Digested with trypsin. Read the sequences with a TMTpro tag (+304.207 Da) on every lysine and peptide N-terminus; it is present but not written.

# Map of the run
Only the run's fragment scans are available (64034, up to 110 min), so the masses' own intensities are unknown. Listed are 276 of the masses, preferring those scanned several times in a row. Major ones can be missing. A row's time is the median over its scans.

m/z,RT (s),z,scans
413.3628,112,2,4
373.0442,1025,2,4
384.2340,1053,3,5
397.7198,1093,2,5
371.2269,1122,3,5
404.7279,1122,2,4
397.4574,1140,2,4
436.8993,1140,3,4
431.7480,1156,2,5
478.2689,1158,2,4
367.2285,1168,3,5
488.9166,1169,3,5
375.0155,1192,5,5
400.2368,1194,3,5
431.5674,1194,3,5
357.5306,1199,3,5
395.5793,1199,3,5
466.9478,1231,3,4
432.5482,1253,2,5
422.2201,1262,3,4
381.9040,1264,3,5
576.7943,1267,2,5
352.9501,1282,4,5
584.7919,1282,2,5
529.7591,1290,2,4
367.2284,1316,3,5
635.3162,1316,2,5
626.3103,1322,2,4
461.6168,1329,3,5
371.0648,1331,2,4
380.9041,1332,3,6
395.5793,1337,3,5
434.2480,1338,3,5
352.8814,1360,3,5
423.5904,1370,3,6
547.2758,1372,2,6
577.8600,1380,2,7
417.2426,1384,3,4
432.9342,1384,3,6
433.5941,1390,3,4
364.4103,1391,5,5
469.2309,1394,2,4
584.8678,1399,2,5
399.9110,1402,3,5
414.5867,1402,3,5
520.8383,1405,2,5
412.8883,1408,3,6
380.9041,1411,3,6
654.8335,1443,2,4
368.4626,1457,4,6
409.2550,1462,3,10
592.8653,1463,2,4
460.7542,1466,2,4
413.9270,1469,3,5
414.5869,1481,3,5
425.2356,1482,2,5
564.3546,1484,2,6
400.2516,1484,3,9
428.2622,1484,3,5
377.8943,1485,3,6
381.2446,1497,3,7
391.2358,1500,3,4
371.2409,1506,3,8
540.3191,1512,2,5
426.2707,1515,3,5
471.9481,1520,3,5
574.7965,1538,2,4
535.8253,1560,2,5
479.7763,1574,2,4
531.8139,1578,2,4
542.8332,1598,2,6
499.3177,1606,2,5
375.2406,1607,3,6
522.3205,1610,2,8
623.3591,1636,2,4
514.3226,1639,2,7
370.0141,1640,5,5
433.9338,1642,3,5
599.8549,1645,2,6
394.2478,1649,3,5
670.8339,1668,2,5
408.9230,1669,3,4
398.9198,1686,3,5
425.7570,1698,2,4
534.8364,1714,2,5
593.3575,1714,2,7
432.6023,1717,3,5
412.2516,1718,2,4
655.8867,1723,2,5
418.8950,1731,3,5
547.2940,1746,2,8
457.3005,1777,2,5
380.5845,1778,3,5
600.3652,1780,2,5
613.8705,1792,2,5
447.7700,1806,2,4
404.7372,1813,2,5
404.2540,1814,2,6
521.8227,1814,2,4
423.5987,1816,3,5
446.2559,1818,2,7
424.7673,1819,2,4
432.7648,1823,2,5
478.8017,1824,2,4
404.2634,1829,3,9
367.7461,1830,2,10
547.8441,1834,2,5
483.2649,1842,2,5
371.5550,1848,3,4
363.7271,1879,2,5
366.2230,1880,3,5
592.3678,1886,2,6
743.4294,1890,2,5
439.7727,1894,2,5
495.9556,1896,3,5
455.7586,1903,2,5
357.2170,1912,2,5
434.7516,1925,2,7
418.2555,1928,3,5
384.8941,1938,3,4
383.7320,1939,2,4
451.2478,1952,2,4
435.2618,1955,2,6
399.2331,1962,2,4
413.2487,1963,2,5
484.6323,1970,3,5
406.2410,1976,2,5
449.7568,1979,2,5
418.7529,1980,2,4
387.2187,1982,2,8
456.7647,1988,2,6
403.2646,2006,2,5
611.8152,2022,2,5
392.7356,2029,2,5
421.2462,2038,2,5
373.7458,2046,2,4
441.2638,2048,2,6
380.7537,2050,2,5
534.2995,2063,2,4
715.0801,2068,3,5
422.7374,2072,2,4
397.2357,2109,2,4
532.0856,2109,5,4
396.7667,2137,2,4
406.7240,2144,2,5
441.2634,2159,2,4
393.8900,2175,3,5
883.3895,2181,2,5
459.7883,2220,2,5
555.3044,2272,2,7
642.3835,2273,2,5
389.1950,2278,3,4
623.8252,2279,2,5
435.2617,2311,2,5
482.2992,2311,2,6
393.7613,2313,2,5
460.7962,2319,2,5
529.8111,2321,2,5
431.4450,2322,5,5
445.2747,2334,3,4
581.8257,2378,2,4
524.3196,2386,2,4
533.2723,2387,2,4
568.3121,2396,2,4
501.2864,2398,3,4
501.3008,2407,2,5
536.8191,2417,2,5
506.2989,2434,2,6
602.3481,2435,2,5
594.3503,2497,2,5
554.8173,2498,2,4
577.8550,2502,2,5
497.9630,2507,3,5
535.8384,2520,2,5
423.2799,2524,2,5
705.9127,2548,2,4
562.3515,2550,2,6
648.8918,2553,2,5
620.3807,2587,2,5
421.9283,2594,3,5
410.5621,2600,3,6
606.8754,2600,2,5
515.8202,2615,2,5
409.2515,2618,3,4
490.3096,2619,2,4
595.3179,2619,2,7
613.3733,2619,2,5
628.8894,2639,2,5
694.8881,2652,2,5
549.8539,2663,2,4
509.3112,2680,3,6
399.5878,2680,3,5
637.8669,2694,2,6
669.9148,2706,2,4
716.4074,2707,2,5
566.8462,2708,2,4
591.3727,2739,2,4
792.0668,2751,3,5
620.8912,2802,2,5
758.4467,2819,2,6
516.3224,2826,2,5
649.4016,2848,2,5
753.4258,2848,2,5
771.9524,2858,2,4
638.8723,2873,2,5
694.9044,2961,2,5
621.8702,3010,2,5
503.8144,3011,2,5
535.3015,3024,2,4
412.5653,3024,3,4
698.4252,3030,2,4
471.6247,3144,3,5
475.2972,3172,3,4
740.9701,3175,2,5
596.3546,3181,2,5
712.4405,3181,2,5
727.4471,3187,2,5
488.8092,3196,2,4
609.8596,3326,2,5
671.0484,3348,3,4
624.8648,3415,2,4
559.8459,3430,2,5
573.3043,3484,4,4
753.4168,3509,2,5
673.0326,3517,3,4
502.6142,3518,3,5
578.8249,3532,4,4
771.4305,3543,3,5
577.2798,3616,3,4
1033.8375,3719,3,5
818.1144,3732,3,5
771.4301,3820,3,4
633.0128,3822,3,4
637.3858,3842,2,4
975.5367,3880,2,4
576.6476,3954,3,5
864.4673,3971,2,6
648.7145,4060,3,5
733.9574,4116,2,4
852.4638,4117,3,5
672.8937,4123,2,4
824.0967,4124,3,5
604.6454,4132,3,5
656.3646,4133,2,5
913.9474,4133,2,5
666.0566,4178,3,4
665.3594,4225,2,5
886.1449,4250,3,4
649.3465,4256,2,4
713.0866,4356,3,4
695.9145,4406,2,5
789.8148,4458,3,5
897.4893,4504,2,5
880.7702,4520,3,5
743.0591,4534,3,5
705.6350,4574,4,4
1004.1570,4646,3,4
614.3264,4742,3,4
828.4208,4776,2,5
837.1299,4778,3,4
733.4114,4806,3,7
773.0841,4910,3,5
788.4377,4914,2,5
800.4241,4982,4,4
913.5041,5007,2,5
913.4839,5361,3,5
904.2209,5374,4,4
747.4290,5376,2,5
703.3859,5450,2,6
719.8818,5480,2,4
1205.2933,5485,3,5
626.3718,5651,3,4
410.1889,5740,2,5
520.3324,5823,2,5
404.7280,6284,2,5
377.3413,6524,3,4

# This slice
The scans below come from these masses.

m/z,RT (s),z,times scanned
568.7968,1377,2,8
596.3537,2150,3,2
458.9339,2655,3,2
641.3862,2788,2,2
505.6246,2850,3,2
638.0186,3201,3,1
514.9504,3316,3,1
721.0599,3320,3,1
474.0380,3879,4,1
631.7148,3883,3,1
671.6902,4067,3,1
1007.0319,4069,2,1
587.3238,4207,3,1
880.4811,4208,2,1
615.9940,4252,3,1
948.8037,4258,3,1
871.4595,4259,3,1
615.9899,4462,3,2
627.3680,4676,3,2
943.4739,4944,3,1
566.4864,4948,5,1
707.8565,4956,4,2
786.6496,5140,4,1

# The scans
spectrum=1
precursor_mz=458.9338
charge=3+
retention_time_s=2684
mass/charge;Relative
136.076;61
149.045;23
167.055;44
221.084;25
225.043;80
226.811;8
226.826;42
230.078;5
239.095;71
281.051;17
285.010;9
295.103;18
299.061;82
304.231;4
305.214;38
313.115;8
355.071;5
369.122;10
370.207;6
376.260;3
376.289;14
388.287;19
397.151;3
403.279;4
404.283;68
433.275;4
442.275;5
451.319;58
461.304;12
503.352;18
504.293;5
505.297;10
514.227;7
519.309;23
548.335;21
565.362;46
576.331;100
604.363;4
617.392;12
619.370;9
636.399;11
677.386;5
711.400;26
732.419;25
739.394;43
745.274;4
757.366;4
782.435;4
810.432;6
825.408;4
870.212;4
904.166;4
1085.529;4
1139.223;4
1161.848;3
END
Assignments:
mz,ion
451.319,y1 +K
565.362,y2 +N
636.399,y3 +A
404.283,b1 +V
519.309,b2 +N(+0.98)
576.331,b3 +G
739.394,b4 +Y
810.432,b5 +A
619.370,y3-NH3
782.435,y4-NH3
376.289,a1
548.335,a3
711.400,a4
136.076,immonium Y
305.214,cleaved tag
Possible identities:
1. VN(+0.98)GYANK (confidence 99%)

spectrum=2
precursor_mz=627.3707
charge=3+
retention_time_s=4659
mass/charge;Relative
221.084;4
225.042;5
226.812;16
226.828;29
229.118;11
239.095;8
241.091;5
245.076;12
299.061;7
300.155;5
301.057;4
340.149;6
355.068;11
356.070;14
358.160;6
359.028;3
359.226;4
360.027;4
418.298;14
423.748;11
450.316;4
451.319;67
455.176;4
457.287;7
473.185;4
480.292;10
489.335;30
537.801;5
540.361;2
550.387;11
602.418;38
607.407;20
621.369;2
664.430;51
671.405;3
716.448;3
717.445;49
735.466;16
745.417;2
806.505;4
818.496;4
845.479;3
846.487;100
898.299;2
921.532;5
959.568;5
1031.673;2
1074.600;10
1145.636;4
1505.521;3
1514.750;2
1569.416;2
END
Assignments:
mz,ion
451.319,y1 +K
550.387,y2 +V
607.407,y3 +G
664.430,y4 +G
735.466,y5 +A
806.505,y6 +A
921.532,y7 +N(+0.98)
418.298,b1 +L
489.335,b2 +A
602.418,b3 +L
717.445,b4 +D
846.487,b5 +E
959.568,b6 +I
1074.600,b7 +N(+0.98)
1145.636,b8 +A
818.496,a5
621.369,precursor-H2O+++
229.118,int LD
245.076,int DE
300.155,int ALD
340.149,int LDE-H2O
358.160,int LDE
473.185,int DEIN(+0.98)
Possible identities:
1. LALDEIN(+0.98)AAGGVK (confidence 99%)

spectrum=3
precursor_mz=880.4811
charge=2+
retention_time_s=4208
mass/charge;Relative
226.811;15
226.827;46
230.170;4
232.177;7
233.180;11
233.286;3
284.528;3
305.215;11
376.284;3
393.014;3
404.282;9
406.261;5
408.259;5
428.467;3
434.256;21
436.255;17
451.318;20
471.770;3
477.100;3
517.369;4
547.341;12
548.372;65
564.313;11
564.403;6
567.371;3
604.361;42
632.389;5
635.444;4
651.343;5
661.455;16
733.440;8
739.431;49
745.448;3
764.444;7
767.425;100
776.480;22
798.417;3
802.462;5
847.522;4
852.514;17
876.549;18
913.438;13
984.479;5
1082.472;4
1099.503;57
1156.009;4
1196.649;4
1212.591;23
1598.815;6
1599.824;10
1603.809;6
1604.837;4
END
Assignments:
mz,ion
451.318,y1 +K
548.372,y2 +P
661.455,y3 +I
776.480,y4 +D
847.522,y5 +A
1196.649,y8 +SFD
436.255,b1 +M
564.313,b2 +Q
651.343,b3 +S
798.417,b4 +F
913.438,b5 +D
984.479,b6 +A
1099.503,b7 +D
1212.591,b8 +I
1082.472,b7-NH3
408.259,a1
305.215,cleaved tag
Possible identities:
1. MQSFDADIPK (confidence 99%)

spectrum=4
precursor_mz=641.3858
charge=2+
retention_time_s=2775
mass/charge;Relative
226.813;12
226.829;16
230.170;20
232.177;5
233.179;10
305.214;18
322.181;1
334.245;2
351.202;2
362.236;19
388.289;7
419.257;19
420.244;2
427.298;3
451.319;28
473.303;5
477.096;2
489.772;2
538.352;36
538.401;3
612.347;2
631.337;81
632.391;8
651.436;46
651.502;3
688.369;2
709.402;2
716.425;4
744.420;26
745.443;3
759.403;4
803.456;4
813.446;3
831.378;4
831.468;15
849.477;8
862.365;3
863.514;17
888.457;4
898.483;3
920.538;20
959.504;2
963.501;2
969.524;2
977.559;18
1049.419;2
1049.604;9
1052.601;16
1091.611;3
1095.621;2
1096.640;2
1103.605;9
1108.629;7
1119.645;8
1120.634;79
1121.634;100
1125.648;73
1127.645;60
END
Assignments:
mz,ion
451.319,y1 +K
538.352,y2 +S
651.436,y3 +L
863.514,y5 +PD
920.538,y6 +G
362.236,b1 +G
419.257,b2 +G
631.337,b4 +PD
744.420,b5 +L
813.446,b6-H2O
334.245,a1
716.425,a5
305.214,cleaved tag
Possible identities:
1. GGPDLSK (confidence 95%)

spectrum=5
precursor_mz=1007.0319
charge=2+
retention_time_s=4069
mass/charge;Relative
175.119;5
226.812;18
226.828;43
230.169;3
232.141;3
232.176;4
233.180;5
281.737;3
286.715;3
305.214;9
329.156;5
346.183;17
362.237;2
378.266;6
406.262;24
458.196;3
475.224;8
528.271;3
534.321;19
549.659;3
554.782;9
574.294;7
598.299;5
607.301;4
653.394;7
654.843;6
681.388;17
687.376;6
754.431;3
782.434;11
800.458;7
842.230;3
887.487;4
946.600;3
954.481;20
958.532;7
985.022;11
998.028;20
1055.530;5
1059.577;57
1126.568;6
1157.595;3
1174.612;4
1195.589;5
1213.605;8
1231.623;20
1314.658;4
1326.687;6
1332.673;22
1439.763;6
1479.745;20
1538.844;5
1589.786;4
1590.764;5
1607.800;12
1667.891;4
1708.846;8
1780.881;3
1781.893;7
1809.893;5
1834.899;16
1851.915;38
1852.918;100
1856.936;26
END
Assignments:
mz,ion
175.119,y1 +R
232.141,y2 +G
346.183,y3 +N
475.224,y4 +E
574.294,y5 +V
687.376,y6 +L
800.458,y7 +L
887.487,y8 +S
958.532,y9 +A
1059.577,y10 +T
1174.612,y11 +D
1231.623,y12 +G
1332.673,y13 +T
1479.745,y14 +F
1607.800,y15 +Q
406.262,b1 +T
534.321,b2 +Q
681.388,b3 +F
782.434,b4 +T
954.481,b6 +GD
1055.530,b7 +T
1126.568,b8 +A
1213.605,b9 +S
1326.687,b10 +L
1439.763,b11 +L
1538.844,b12 +V
1667.891,b13 +E
329.156,y3-NH3
458.196,y4-NH3
1314.658,y13-H2O
1589.786,y15-H2O
1590.764,y15-NH3
1195.589,b9-H2O
378.266,a1
653.394,a3
998.028,precursor-H2O++
305.214,cleaved tag
Possible identities:
1. TQFTGDTASLLVENGR (confidence 99%)

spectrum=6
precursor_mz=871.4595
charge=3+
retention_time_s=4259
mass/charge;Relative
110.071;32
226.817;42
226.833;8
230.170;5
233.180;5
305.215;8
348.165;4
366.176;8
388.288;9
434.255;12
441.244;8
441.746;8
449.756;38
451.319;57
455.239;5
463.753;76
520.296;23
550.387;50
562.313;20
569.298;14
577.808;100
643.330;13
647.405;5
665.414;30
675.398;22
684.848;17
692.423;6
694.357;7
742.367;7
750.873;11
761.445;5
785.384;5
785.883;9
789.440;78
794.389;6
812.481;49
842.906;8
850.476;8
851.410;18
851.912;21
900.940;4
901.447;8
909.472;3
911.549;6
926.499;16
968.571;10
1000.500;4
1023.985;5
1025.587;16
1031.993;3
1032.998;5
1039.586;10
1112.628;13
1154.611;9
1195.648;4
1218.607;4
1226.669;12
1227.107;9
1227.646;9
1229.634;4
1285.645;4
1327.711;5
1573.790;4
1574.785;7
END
Assignments:
mz,ion
451.319,y1 +K
550.387,y2 +V
665.414,y3 +D
812.481,y4 +F
911.549,y5 +V
968.571,y6 +G
1025.587,y7 +G
1112.628,y8 +S
1226.669,y9 +N
1327.711,y10 +T
1573.790,y12 +DM
434.255,b1 +E
562.313,b2 +Q
675.398,b3 +L
789.440,b4 +N
926.499,b5 +H
463.753,b5++
1039.586,b6 +I
520.296,b6++
1154.611,b7 +D
577.808,b7++
1285.645,b8 +M
643.330,b8++
750.873,b10++ +TN
794.389,b11++ +S
851.410,b13++ +GG
900.940,b14++ +V
1031.993,b16++ +FD
909.472,b5-NH3
455.239,b5-NH3++
569.298,b7-NH3++
684.848,b9-H2O++
742.367,b10-NH3++
785.384,b11-H2O++
785.883,b11-NH3++
647.405,a3
761.445,a4
366.176,int HID
110.071,immonium H
305.215,cleaved tag
851.912,b13++ 13C
901.447,b14++ 13C
1574.785,y12 13C
Possible identities:
1. EQLNHIDMTNSGGVFDVK (confidence 99%)

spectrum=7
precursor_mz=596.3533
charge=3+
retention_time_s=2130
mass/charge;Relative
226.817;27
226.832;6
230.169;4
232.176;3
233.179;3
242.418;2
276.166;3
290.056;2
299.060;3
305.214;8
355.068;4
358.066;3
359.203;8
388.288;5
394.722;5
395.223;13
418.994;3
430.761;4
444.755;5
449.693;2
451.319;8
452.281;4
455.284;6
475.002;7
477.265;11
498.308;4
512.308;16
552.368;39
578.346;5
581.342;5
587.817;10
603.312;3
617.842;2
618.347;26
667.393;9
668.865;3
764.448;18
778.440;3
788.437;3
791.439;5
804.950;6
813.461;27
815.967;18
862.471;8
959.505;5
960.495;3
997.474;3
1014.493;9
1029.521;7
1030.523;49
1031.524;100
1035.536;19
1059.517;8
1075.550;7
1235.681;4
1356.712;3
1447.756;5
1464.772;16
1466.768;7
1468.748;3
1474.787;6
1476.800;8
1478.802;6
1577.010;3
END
Assignments:
mz,ion
451.319,y1 +K
552.368,y2 +T
667.393,y3 +N(+0.98)
764.448,y4 +P
477.265,b2 +GD
455.284,b3++ +K
512.308,b4++ +N
1235.681,b6 +PN(+0.98)
618.347,b6++
668.865,b7++ +T
305.214,cleaved tag
Possible identities:
1. GDKNPN(+0.98)TK (confidence 99%)

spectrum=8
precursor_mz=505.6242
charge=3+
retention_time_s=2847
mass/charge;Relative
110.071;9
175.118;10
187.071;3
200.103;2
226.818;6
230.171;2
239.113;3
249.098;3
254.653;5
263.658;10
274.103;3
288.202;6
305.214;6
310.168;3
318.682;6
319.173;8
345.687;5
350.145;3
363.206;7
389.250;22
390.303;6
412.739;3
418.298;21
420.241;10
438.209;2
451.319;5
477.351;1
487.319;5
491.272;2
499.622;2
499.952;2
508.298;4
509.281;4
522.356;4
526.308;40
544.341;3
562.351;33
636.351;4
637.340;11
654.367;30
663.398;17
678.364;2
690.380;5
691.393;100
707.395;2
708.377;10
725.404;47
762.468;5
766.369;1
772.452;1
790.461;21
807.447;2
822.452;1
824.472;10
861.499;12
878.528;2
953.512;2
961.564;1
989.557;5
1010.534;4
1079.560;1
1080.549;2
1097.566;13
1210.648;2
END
Assignments:
mz,ion
175.118,y1 +R
288.202,y2 +L
389.250,y3 +T
526.308,y4 +H
263.658,y4++
654.367,y5 +Q
725.404,y6 +A
363.206,y6++
824.472,y7 +V
412.739,y7++
953.512,y8 +E
1010.534,y9 +G
1097.566,y10 +S
418.298,b1 +L
562.351,b3 +SG
691.393,b4 +E
790.461,b5 +V
861.499,b6 +A
989.557,b7 +Q
508.298,y4-H2O
509.281,y4-NH3
254.653,y4-H2O++
636.351,y5-H2O
637.340,y5-NH3
318.682,y5-H2O++
319.173,y5-NH3++
707.395,y6-H2O
708.377,y6-NH3
807.447,y7-NH3
1079.560,y10-H2O
1080.549,y10-NH3
487.319,b2-H2O
544.341,b3-H2O
772.452,b5-H2O
390.303,a1
663.398,a4
762.468,a5
961.564,a7
499.622,precursor-H2O+++
499.952,precursor-NH3+++
187.071,int GE
200.103,int AQ
239.113,int HT
274.103,int SGE
438.209,int AQHT
110.071,immonium H
305.214,cleaved tag
Possible identities:
1. LSGEVAQHTLR (confidence 99%)

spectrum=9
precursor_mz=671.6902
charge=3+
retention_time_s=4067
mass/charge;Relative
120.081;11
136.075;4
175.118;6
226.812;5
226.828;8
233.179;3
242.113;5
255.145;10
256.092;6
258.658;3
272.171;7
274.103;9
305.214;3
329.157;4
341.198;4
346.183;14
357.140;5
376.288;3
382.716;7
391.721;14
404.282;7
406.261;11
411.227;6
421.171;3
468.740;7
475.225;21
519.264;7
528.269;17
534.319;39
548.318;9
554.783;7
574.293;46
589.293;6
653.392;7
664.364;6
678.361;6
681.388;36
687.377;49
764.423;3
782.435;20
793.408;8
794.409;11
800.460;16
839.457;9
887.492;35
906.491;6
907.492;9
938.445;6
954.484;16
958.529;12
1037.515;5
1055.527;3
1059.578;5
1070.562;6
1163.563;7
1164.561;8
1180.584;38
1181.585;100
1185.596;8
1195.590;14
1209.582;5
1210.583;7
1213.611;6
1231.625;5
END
Same neutral mass as scan 5, at another charge and at about the same time. Recurring here: that scan's y4, y5, y6, y7, y8, y9, y10 and y12.
Assignments:
mz,ion
175.118,y1 +R
346.183,y3 +NG
475.225,y4 +E
574.293,y5 +V
687.377,y6 +L
800.460,y7 +L
887.492,y8 +S
958.529,y9 +A
1059.578,y10 +T
1231.625,y12 +GD
406.261,b1 +T
534.319,b2 +Q
681.388,b3 +F
782.435,b4 +T
839.457,b5 +G
954.484,b6 +D
1055.527,b7 +T
1213.611,b9 +AS
329.157,y3-NH3
664.364,b3-NH3
764.423,b4-H2O
1037.515,b7-H2O
1195.590,b9-H2O
653.392,a3
256.092,int TGD-H2O
274.103,int TGD
421.171,int FTGD
120.081,immonium F
305.214,cleaved tag
Possible identities:
1. TQFTGDTASLLVENGR (confidence 99%)

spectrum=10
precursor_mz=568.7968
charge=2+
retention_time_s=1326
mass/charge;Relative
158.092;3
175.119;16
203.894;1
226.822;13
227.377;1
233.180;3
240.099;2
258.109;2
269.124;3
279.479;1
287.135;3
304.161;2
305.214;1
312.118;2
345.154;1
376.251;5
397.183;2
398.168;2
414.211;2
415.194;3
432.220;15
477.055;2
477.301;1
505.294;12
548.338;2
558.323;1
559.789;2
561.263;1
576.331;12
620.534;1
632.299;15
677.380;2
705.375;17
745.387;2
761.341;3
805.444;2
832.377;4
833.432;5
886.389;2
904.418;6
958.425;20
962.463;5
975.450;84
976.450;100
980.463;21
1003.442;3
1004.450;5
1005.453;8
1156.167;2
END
Assignments:
mz,ion
175.119,y1 +R
304.161,y2 +E
432.220,y3 +Q
561.263,y4 +E
632.299,y5 +A
761.341,y6 +E
376.251,b1 +A
505.294,b2 +E
576.331,b3 +A
705.375,b4 +E
833.432,b5 +Q
158.092,y1-NH3
287.135,y2-NH3
414.211,y3-H2O
415.194,y3-NH3
558.323,b3-H2O
477.301,a2
548.338,a3
677.380,a4
559.789,precursor-H2O++
305.214,cleaved tag
Possible identities:
1. AEAEQER (confidence 99%)

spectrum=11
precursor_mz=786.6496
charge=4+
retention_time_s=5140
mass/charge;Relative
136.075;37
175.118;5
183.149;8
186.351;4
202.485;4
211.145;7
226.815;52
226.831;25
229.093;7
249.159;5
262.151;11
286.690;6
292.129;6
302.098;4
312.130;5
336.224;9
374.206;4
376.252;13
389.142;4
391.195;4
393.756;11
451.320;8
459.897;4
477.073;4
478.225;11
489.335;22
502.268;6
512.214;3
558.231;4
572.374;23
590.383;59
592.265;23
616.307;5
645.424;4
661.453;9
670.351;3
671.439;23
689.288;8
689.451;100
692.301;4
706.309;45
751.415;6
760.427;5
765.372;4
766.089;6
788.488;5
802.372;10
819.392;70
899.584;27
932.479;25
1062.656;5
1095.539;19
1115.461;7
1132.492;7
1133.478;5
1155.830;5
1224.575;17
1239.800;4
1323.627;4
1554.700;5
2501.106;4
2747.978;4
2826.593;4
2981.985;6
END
Assignments:
mz,ion
175.118,y1 +R
262.151,y2 +S
391.195,y3 +E
478.225,y4 +S
592.265,y5 +N
706.309,y6 +N
819.392,y7 +L
932.479,y8 +I
1095.539,y9 +Y
1224.575,y10 +E
376.252,b1 +A
489.335,b2 +I
590.383,b3 +T
689.451,b4 +V
899.584,b6 +PI
1062.656,b7 +Y
689.288,y6-NH3
802.372,y7-NH3
572.374,b3-H2O
671.439,b4-H2O
661.453,a4
183.149,int PI-CO
211.145,int PI
229.093,int NN
292.129,int YQ
302.098,int ADD
374.206,int PIY
502.268,int PIYQ
616.307,int PIYQN
136.075,immonium Y
Possible identities:
1. AITVPIYQNNTADDVEYILNNSESR (confidence 99%)

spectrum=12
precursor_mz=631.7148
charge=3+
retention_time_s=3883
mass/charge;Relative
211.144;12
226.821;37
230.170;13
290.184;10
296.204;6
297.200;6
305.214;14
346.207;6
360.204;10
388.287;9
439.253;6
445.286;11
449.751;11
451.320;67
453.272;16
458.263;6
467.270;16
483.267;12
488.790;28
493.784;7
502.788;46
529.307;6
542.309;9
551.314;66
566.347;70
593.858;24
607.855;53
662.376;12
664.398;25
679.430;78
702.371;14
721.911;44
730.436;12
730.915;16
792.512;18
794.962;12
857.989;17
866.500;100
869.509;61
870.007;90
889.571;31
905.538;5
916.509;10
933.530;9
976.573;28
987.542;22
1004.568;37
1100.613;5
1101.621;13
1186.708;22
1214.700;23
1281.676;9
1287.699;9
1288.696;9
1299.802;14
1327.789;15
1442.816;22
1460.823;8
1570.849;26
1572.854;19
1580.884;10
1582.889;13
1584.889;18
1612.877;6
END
Assignments:
mz,ion
451.320,y1 +K
566.347,y2 +D
679.430,y3 +L
792.512,y4 +I
889.571,y5 +P
445.286,y5++
730.436,y10++
360.204,b3++ +ERE
933.530,b5 +LT
467.270,b5++
1004.568,b6 +A
502.788,b6++
1101.621,b7 +P
551.314,b7++
1214.700,b8 +I
607.855,b8++
1327.789,b9 +L
664.398,b9++
1442.816,b10 +D
721.911,b10++
702.371,b3-NH3
916.509,b5-NH3
458.263,b5-H2O++
987.542,b6-NH3
493.784,b6-H2O++
542.309,b7-H2O++
905.538,a5
976.573,a6
1186.708,a8
211.144,int PI
439.253,int PILD
305.214,cleaved tag
Possible identities:
1. ERELTAPILDK (confidence 99%)

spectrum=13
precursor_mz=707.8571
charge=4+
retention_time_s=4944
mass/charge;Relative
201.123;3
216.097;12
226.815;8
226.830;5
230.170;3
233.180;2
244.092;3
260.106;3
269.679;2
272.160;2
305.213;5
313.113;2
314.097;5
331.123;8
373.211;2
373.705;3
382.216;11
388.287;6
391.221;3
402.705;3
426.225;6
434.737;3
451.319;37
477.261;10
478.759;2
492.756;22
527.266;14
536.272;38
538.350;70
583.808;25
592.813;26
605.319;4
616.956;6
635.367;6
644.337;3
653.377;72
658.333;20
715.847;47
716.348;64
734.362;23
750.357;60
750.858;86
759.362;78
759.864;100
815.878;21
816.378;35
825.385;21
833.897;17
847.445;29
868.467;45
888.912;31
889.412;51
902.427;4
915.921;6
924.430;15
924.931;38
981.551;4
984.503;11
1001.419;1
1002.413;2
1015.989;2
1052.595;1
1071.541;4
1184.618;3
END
Assignments:
mz,ion
451.319,y1 +K
538.350,y2 +S
269.679,y2++
653.377,y3 +D
391.221,y4++ +Q
868.467,y5 +S
434.737,y5++
981.551,y6 +I
1052.595,y7 +A
477.261,b2 +GD
605.319,b3 +Q
734.362,b4 +E
847.445,b5 +I
984.503,b6 +H
492.756,b6++
1071.541,b7 +S
536.272,b7++
1184.618,b8 +L
592.813,b8++
658.333,b9++ +M
715.847,b10++ +D
759.362,b11++ +S
888.912,b13++ +MQ
924.430,b14++ +A
635.367,y3-H2O
382.216,y4-H2O++
426.225,y5-NH3++
716.348,b4-H2O
527.266,b7-H2O++
583.808,b8-H2O++
750.357,b11-H2O++
815.878,b12-H2O++
915.921,b14-NH3++
201.123,int SL
216.097,int SQ
244.092,int DQ
260.106,int MQ
272.160,int AIS
313.113,int SQD-H2O
331.123,int SQD
305.213,cleaved tag
750.858,b11-H2O++ 13C
759.864,b11++ 13C
816.378,b12-H2O++ 13C
889.412,b13++ 13C
Possible identities:
1. GDQEIHSLMDSMQAISQDSK (confidence 99%)

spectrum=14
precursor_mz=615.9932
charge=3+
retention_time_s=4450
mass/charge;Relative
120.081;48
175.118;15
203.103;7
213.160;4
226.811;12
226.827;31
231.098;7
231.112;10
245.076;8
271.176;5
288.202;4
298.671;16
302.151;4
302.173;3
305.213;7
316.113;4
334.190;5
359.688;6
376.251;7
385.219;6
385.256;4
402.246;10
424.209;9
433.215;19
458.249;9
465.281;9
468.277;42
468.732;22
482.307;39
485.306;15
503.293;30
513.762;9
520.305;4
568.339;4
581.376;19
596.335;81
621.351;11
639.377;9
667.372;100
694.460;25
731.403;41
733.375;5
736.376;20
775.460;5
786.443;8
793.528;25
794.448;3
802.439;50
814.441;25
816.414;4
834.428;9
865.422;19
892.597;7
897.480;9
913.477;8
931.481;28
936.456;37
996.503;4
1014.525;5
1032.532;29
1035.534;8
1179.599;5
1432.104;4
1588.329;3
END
Assignments:
mz,ion
175.118,y1 +R
288.202,y2 +L
402.246,y3 +N
503.293,y4 +T
731.403,y6 +DL
802.439,y7 +A
931.481,y8 +Q(+0.98)
1032.532,y9 +T
1179.599,y10 +F
468.277,b1 +Y
596.335,b2 +Q
667.372,b3 +A
814.441,b4 +F
271.176,y2-NH3
385.219,y3-NH3
913.477,y8-H2O
1014.525,y9-H2O
897.480,b5-H2O
568.339,a2
639.377,a3
786.443,a4
203.103,int TQ(+0.98)-CO
231.098,int TQ(+0.98)
316.113,int Q(+0.98)AD
120.081,immonium F
305.213,cleaved tag
Possible identities:
1. YQAFTQ(+0.98)ADLTNLR (confidence 99%)

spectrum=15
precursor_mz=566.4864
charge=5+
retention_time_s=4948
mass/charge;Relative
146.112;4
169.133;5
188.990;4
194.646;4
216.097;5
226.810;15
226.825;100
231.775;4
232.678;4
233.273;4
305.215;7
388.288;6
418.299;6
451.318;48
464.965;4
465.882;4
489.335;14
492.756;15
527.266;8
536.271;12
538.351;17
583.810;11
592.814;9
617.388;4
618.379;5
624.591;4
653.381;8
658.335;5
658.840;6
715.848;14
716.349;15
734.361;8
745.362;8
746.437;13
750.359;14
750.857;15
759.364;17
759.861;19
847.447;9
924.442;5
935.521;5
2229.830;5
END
The same neutral mass as scan 13, at another charge and at about the same time. The peaks in common include that scan's b7++, b8++, b9++, b10++, b11++, y1, y2 and y3.
Assignments:
mz,ion
451.318,y1 +K
538.351,y2 +S
653.381,y3 +D
734.361,b4
847.447,b5 +I
492.756,b6++ +H
536.271,b7++ +S
592.814,b8++ +L
658.335,b9++ +M
715.848,b10++ +D
759.364,b11++ +S
716.349,b4-H2O
527.266,b7-H2O++
583.810,b8-H2O++
750.359,b11-H2O++
750.857,b11-NH3++
216.097,int SQ
305.215,cleaved tag
658.840,b9++ 13C
759.861,b11++ 13C
Possible identities:
1. GDQEIHSLMDSMQAISQDSK (confidence 99%)

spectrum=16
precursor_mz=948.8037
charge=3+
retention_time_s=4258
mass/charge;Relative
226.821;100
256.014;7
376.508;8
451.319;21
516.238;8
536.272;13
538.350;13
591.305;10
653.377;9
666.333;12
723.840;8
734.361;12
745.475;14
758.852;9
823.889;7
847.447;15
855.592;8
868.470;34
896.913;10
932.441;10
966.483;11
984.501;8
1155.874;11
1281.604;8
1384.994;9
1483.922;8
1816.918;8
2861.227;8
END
Relative to scan 13, this peptide measures about 15.99 Da heavier. The peaks in common include that scan's b4, b5, b6, b7++, y1, y2, y3 and y5. Moved by the same mass, divided by the ion's charge: that scan's b9++ to 666.333, b10++ to 723.840, b13++ to 896.913, b14++ to 932.441.
Assignments:
mz,ion
451.319,y1 +K
538.350,y2 +S
653.377,y3 +D
868.470,y5 +SQ
734.361,b4
847.447,b5 +I
984.501,b6 +H
536.272,b7++ +S
666.333,b9++ +LM(+15.99)
723.840,b10++ +D
896.913,b13++ +SMQ
932.441,b14++ +A
966.483,b6-H2O
758.852,b11-NH3++
Possible identities:
1. GDQEIHSLM(+15.99)DSMQAISQDSK (confidence 98%)

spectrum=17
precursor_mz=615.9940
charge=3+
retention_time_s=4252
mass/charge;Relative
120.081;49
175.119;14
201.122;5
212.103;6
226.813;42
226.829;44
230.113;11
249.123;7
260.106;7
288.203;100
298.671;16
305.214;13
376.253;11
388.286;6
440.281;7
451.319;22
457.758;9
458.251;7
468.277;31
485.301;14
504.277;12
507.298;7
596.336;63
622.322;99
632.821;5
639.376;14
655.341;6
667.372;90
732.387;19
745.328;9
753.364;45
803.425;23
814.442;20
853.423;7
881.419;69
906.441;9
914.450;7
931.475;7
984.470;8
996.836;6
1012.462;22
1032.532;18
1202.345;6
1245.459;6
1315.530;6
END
The same precursor as scan 14, but 3 min earlier. A modification may sit on another residue here, which would move the fragments between the two sites. Shared peaks include that scan's b1, b2, b3, b4, y1, y2, y8 and y9.
Assignments:
mz,ion
175.119,y1 +R
288.203,y2 +L
504.277,y4 +TN(+0.98)
732.387,y6 +DL
803.425,y7 +A
931.475,y8 +Q
1032.532,y9 +T
468.277,b1 +Y
596.336,b2 +Q
667.372,b3 +A
814.442,b4 +F
914.450,y8-NH3
440.281,a1
639.376,a3
212.103,int TQ-H2O
230.113,int TQ
249.123,int FT
120.081,immonium F
305.214,cleaved tag
Possible identities:
1. YQAFTQADLTN(+0.98)LR (confidence 99%)

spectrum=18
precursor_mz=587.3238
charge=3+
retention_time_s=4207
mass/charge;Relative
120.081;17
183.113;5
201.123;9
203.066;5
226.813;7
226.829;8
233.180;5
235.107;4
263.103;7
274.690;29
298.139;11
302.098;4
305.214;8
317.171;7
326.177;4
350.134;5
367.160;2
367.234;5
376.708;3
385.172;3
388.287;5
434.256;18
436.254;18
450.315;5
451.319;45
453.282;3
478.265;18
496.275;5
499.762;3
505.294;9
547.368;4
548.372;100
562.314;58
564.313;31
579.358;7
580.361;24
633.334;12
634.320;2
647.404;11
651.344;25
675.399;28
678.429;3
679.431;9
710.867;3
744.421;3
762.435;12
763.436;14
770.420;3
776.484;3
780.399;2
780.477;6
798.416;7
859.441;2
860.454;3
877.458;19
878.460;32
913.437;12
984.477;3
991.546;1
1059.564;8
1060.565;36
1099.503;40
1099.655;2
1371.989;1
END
The same neutral mass as scan 3, in a different charge state and at about the same time. Recurring here: scan 3's b3, b4, b5, b6, b7, y1, y2 and y4.
Assignments:
mz,ion
451.319,y1 +K
548.372,y2 +P
274.690,y2++
776.484,y4 +DI
436.254,b1 +M
564.313,b2 +Q
651.344,b3 +S
798.416,b4 +F
913.437,b5 +D
984.477,b6 +A
1099.503,b7 +D
633.334,b3-H2O
634.320,b3-NH3
780.399,b4-H2O
770.420,a4
235.107,int SF
263.103,int FD
302.098,int DAD
350.134,int SFD
120.081,immonium F
305.214,cleaved tag
Possible identities:
1. MQSFDADIPK (confidence 99%)

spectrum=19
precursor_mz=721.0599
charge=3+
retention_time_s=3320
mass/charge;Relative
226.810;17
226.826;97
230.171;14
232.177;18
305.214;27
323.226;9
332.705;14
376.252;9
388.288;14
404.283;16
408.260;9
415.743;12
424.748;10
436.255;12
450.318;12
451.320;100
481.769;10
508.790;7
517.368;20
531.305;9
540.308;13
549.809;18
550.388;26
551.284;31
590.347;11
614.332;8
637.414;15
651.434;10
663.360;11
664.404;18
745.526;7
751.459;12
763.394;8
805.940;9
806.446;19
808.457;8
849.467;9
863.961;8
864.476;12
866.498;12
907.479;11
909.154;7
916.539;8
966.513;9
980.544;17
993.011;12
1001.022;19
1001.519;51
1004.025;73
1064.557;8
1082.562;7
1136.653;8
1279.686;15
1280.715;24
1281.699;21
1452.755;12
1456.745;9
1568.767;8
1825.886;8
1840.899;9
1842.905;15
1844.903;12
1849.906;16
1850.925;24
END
Assignments:
mz,ion
451.320,y1 +K
550.388,y2 +V
637.414,y3 +S
751.459,y4 +N
1082.562,y7 +SDE
404.283,b1 +V
517.368,b2 +I
664.404,b3 +M(+15.99)
866.498,b5 +TT
980.544,b6 +N
1064.557,y7-H2O
916.539,b6-CH4SO
305.214,cleaved tag
Possible identities:
1. VIM(+15.99)TTNVSDENSVK (confidence 99%)

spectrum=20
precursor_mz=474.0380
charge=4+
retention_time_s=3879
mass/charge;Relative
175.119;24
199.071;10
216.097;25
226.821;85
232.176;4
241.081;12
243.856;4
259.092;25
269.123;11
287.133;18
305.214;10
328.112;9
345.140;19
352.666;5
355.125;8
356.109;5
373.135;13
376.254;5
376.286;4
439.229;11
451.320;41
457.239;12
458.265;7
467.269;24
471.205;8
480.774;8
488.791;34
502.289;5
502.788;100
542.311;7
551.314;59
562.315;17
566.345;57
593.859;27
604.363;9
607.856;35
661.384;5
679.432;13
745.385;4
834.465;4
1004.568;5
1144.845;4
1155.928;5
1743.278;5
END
Same neutral mass as scan 12, in a different charge state and at about the same time. Shared peaks include scan 12's b5++, b6, b6++, b7++, b8++, y1, y2 and y3.
Assignments:
mz,ion
451.320,y1 +K
566.345,y2 +D
679.432,y3 +L
467.269,b5++
1004.568,b6 +A
502.788,b6++
551.314,b7++ +P
607.856,b8++ +I
458.265,b5-H2O++
542.311,b7-H2O++
305.214,cleaved tag
Possible identities:
1. ERELTAPILDK (confidence 99%)

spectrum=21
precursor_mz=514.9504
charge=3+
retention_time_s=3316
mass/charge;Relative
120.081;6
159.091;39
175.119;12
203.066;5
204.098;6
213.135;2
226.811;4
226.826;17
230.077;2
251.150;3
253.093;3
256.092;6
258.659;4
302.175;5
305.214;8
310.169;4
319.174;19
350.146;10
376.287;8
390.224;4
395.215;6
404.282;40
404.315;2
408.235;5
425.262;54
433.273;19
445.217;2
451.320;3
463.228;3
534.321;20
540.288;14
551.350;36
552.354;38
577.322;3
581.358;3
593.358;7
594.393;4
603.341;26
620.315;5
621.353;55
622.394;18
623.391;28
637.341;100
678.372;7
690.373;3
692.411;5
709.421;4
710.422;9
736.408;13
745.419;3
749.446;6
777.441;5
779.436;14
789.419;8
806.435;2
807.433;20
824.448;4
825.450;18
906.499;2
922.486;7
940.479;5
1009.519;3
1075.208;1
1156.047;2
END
Assignments:
mz,ion
175.119,y1 +R
425.262,y3 +HL
213.135,y3++
540.288,y4 +D
637.341,y5 +P
319.174,y5++
736.408,y6 +V
922.486,y7 +W
1009.519,y8 +S
433.273,b1 +Q
534.321,b2 +T
621.353,b3 +S
807.433,b4 +W
906.499,b5 +V
408.235,y3-NH3
620.315,y5-NH3
310.169,y5-H2O++
603.341,b3-H2O
789.419,b4-H2O
593.358,a3
779.436,a4
251.150,int HL
253.093,int DH
350.146,int PDH
463.228,int PDHL
159.091,immonium W
305.214,cleaved tag
Possible identities:
1. QTSWVPDHLR (confidence 99%)

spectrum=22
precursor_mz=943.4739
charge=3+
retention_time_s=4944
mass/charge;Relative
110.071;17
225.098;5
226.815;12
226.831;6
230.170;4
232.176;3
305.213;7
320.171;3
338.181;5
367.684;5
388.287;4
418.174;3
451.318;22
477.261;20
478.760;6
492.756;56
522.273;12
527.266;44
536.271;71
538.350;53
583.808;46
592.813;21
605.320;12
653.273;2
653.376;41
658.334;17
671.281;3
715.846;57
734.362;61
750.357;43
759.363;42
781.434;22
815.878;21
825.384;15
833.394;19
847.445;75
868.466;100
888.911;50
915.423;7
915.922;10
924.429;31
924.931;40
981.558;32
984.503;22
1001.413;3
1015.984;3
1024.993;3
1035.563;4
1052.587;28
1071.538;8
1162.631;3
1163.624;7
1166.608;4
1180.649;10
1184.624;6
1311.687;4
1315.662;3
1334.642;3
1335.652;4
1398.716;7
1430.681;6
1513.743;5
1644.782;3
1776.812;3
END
Same neutral mass as scan 13, in a different charge state and at about the same time. Recurring here: scan 13's b13++, b14++, y1, y2, y3, y5, y6 and y7.
Assignments:
mz,ion
451.318,y1 +K
538.350,y2 +S
653.376,y3 +D
781.434,y4 +Q
868.466,y5 +S
981.558,y6 +I
1052.587,y7 +A
1180.649,y8 +Q
1311.687,y9 +M
1398.716,y10 +S
1513.743,y11 +D
1644.782,y12 +M
477.261,b2 +GD
605.320,b3 +Q
734.362,b4 +E
847.445,b5 +I
984.503,b6 +H
492.756,b6++
1071.538,b7 +S
536.271,b7++
1184.624,b8 +L
592.813,b8++
1315.662,b9 +M
658.334,b9++
1430.681,b10 +D
715.846,b10++
759.363,b11++ +S
1776.812,b13 +MQ
888.911,b13++
924.429,b14++ +A
1035.563,y7-NH3
1162.631,y8-H2O
1163.624,y8-NH3
527.266,b7-H2O++
1166.608,b8-H2O
583.808,b8-H2O++
750.357,b11-H2O++
815.878,b12-H2O++
915.423,b14-H2O++
915.922,b14-NH3++
1015.984,b16-NH3++
225.098,int HS
320.171,int IHS-H2O
338.181,int IHS
418.174,int SMQA
110.071,immonium H
305.213,cleaved tag
924.931,b14++ 13C
Possible identities:
1. GDQEIHSLMDSMQAISQDSK (confidence 99%)

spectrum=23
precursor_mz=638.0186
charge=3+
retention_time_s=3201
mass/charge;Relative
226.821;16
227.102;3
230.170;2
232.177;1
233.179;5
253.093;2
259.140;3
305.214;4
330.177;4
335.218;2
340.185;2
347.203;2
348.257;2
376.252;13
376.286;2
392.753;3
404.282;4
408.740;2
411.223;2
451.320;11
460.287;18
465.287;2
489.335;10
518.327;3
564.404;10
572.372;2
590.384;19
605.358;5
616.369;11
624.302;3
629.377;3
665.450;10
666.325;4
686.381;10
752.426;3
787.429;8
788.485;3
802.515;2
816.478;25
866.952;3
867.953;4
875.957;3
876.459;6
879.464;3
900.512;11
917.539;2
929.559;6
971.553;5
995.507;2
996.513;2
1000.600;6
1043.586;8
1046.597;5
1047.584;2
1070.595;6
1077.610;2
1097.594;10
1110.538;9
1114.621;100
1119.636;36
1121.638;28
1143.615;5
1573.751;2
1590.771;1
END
Assignments:
mz,ion
451.320,y1 +K
564.404,y2 +L
665.450,y3 +T
802.515,y4 +H
917.539,y5 +D
404.282,b1 +V
518.327,b2 +N
605.358,b3 +S
752.426,b4 +F
995.507,b6 +NE
1110.538,b7 +D
624.302,b8++ +H
392.753,y4-H2O++
900.512,y5-NH3
376.286,a1
305.214,cleaved tag
Possible identities:
1. VNSFNEDHTLK (confidence 99%)

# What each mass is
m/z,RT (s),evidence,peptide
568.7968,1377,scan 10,AEAEQER
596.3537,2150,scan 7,GDKNPN(+0.98)TK
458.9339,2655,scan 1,VN(+0.98)GYANK
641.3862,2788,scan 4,GGPDLSK
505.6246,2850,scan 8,LSGEVAQHTLR
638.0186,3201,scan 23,VNSFNEDHTLK
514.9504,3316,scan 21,QTSWVPDHLR
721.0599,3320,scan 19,VIM(+15.99)TTNVSDENSVK
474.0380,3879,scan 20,ERELTAPILDK
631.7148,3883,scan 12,ERELTAPILDK
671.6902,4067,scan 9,TQFTGDTASLLVENGR
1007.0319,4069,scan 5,TQFTGDTASLLVENGR
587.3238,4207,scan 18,MQSFDADIPK
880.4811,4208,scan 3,MQSFDADIPK
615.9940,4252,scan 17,YQAFTQADLTN(+0.98)LR
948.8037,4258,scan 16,GDQEIHSLM(+15.99)DSMQAISQDSK
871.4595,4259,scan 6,EQLNHIDMTNSGGVFDVK
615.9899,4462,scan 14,YQAFTQ(+0.98)ADLTNLR
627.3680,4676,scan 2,LALDEIN(+0.98)AAGGVK
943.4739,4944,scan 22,GDQEIHSLMDSMQAISQDSK
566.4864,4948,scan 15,GDQEIHSLMDSMQAISQDSK
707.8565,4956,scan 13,GDQEIHSLMDSMQAISQDSK
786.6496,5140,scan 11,AITVPIYQNNTADDVEYILNNSESR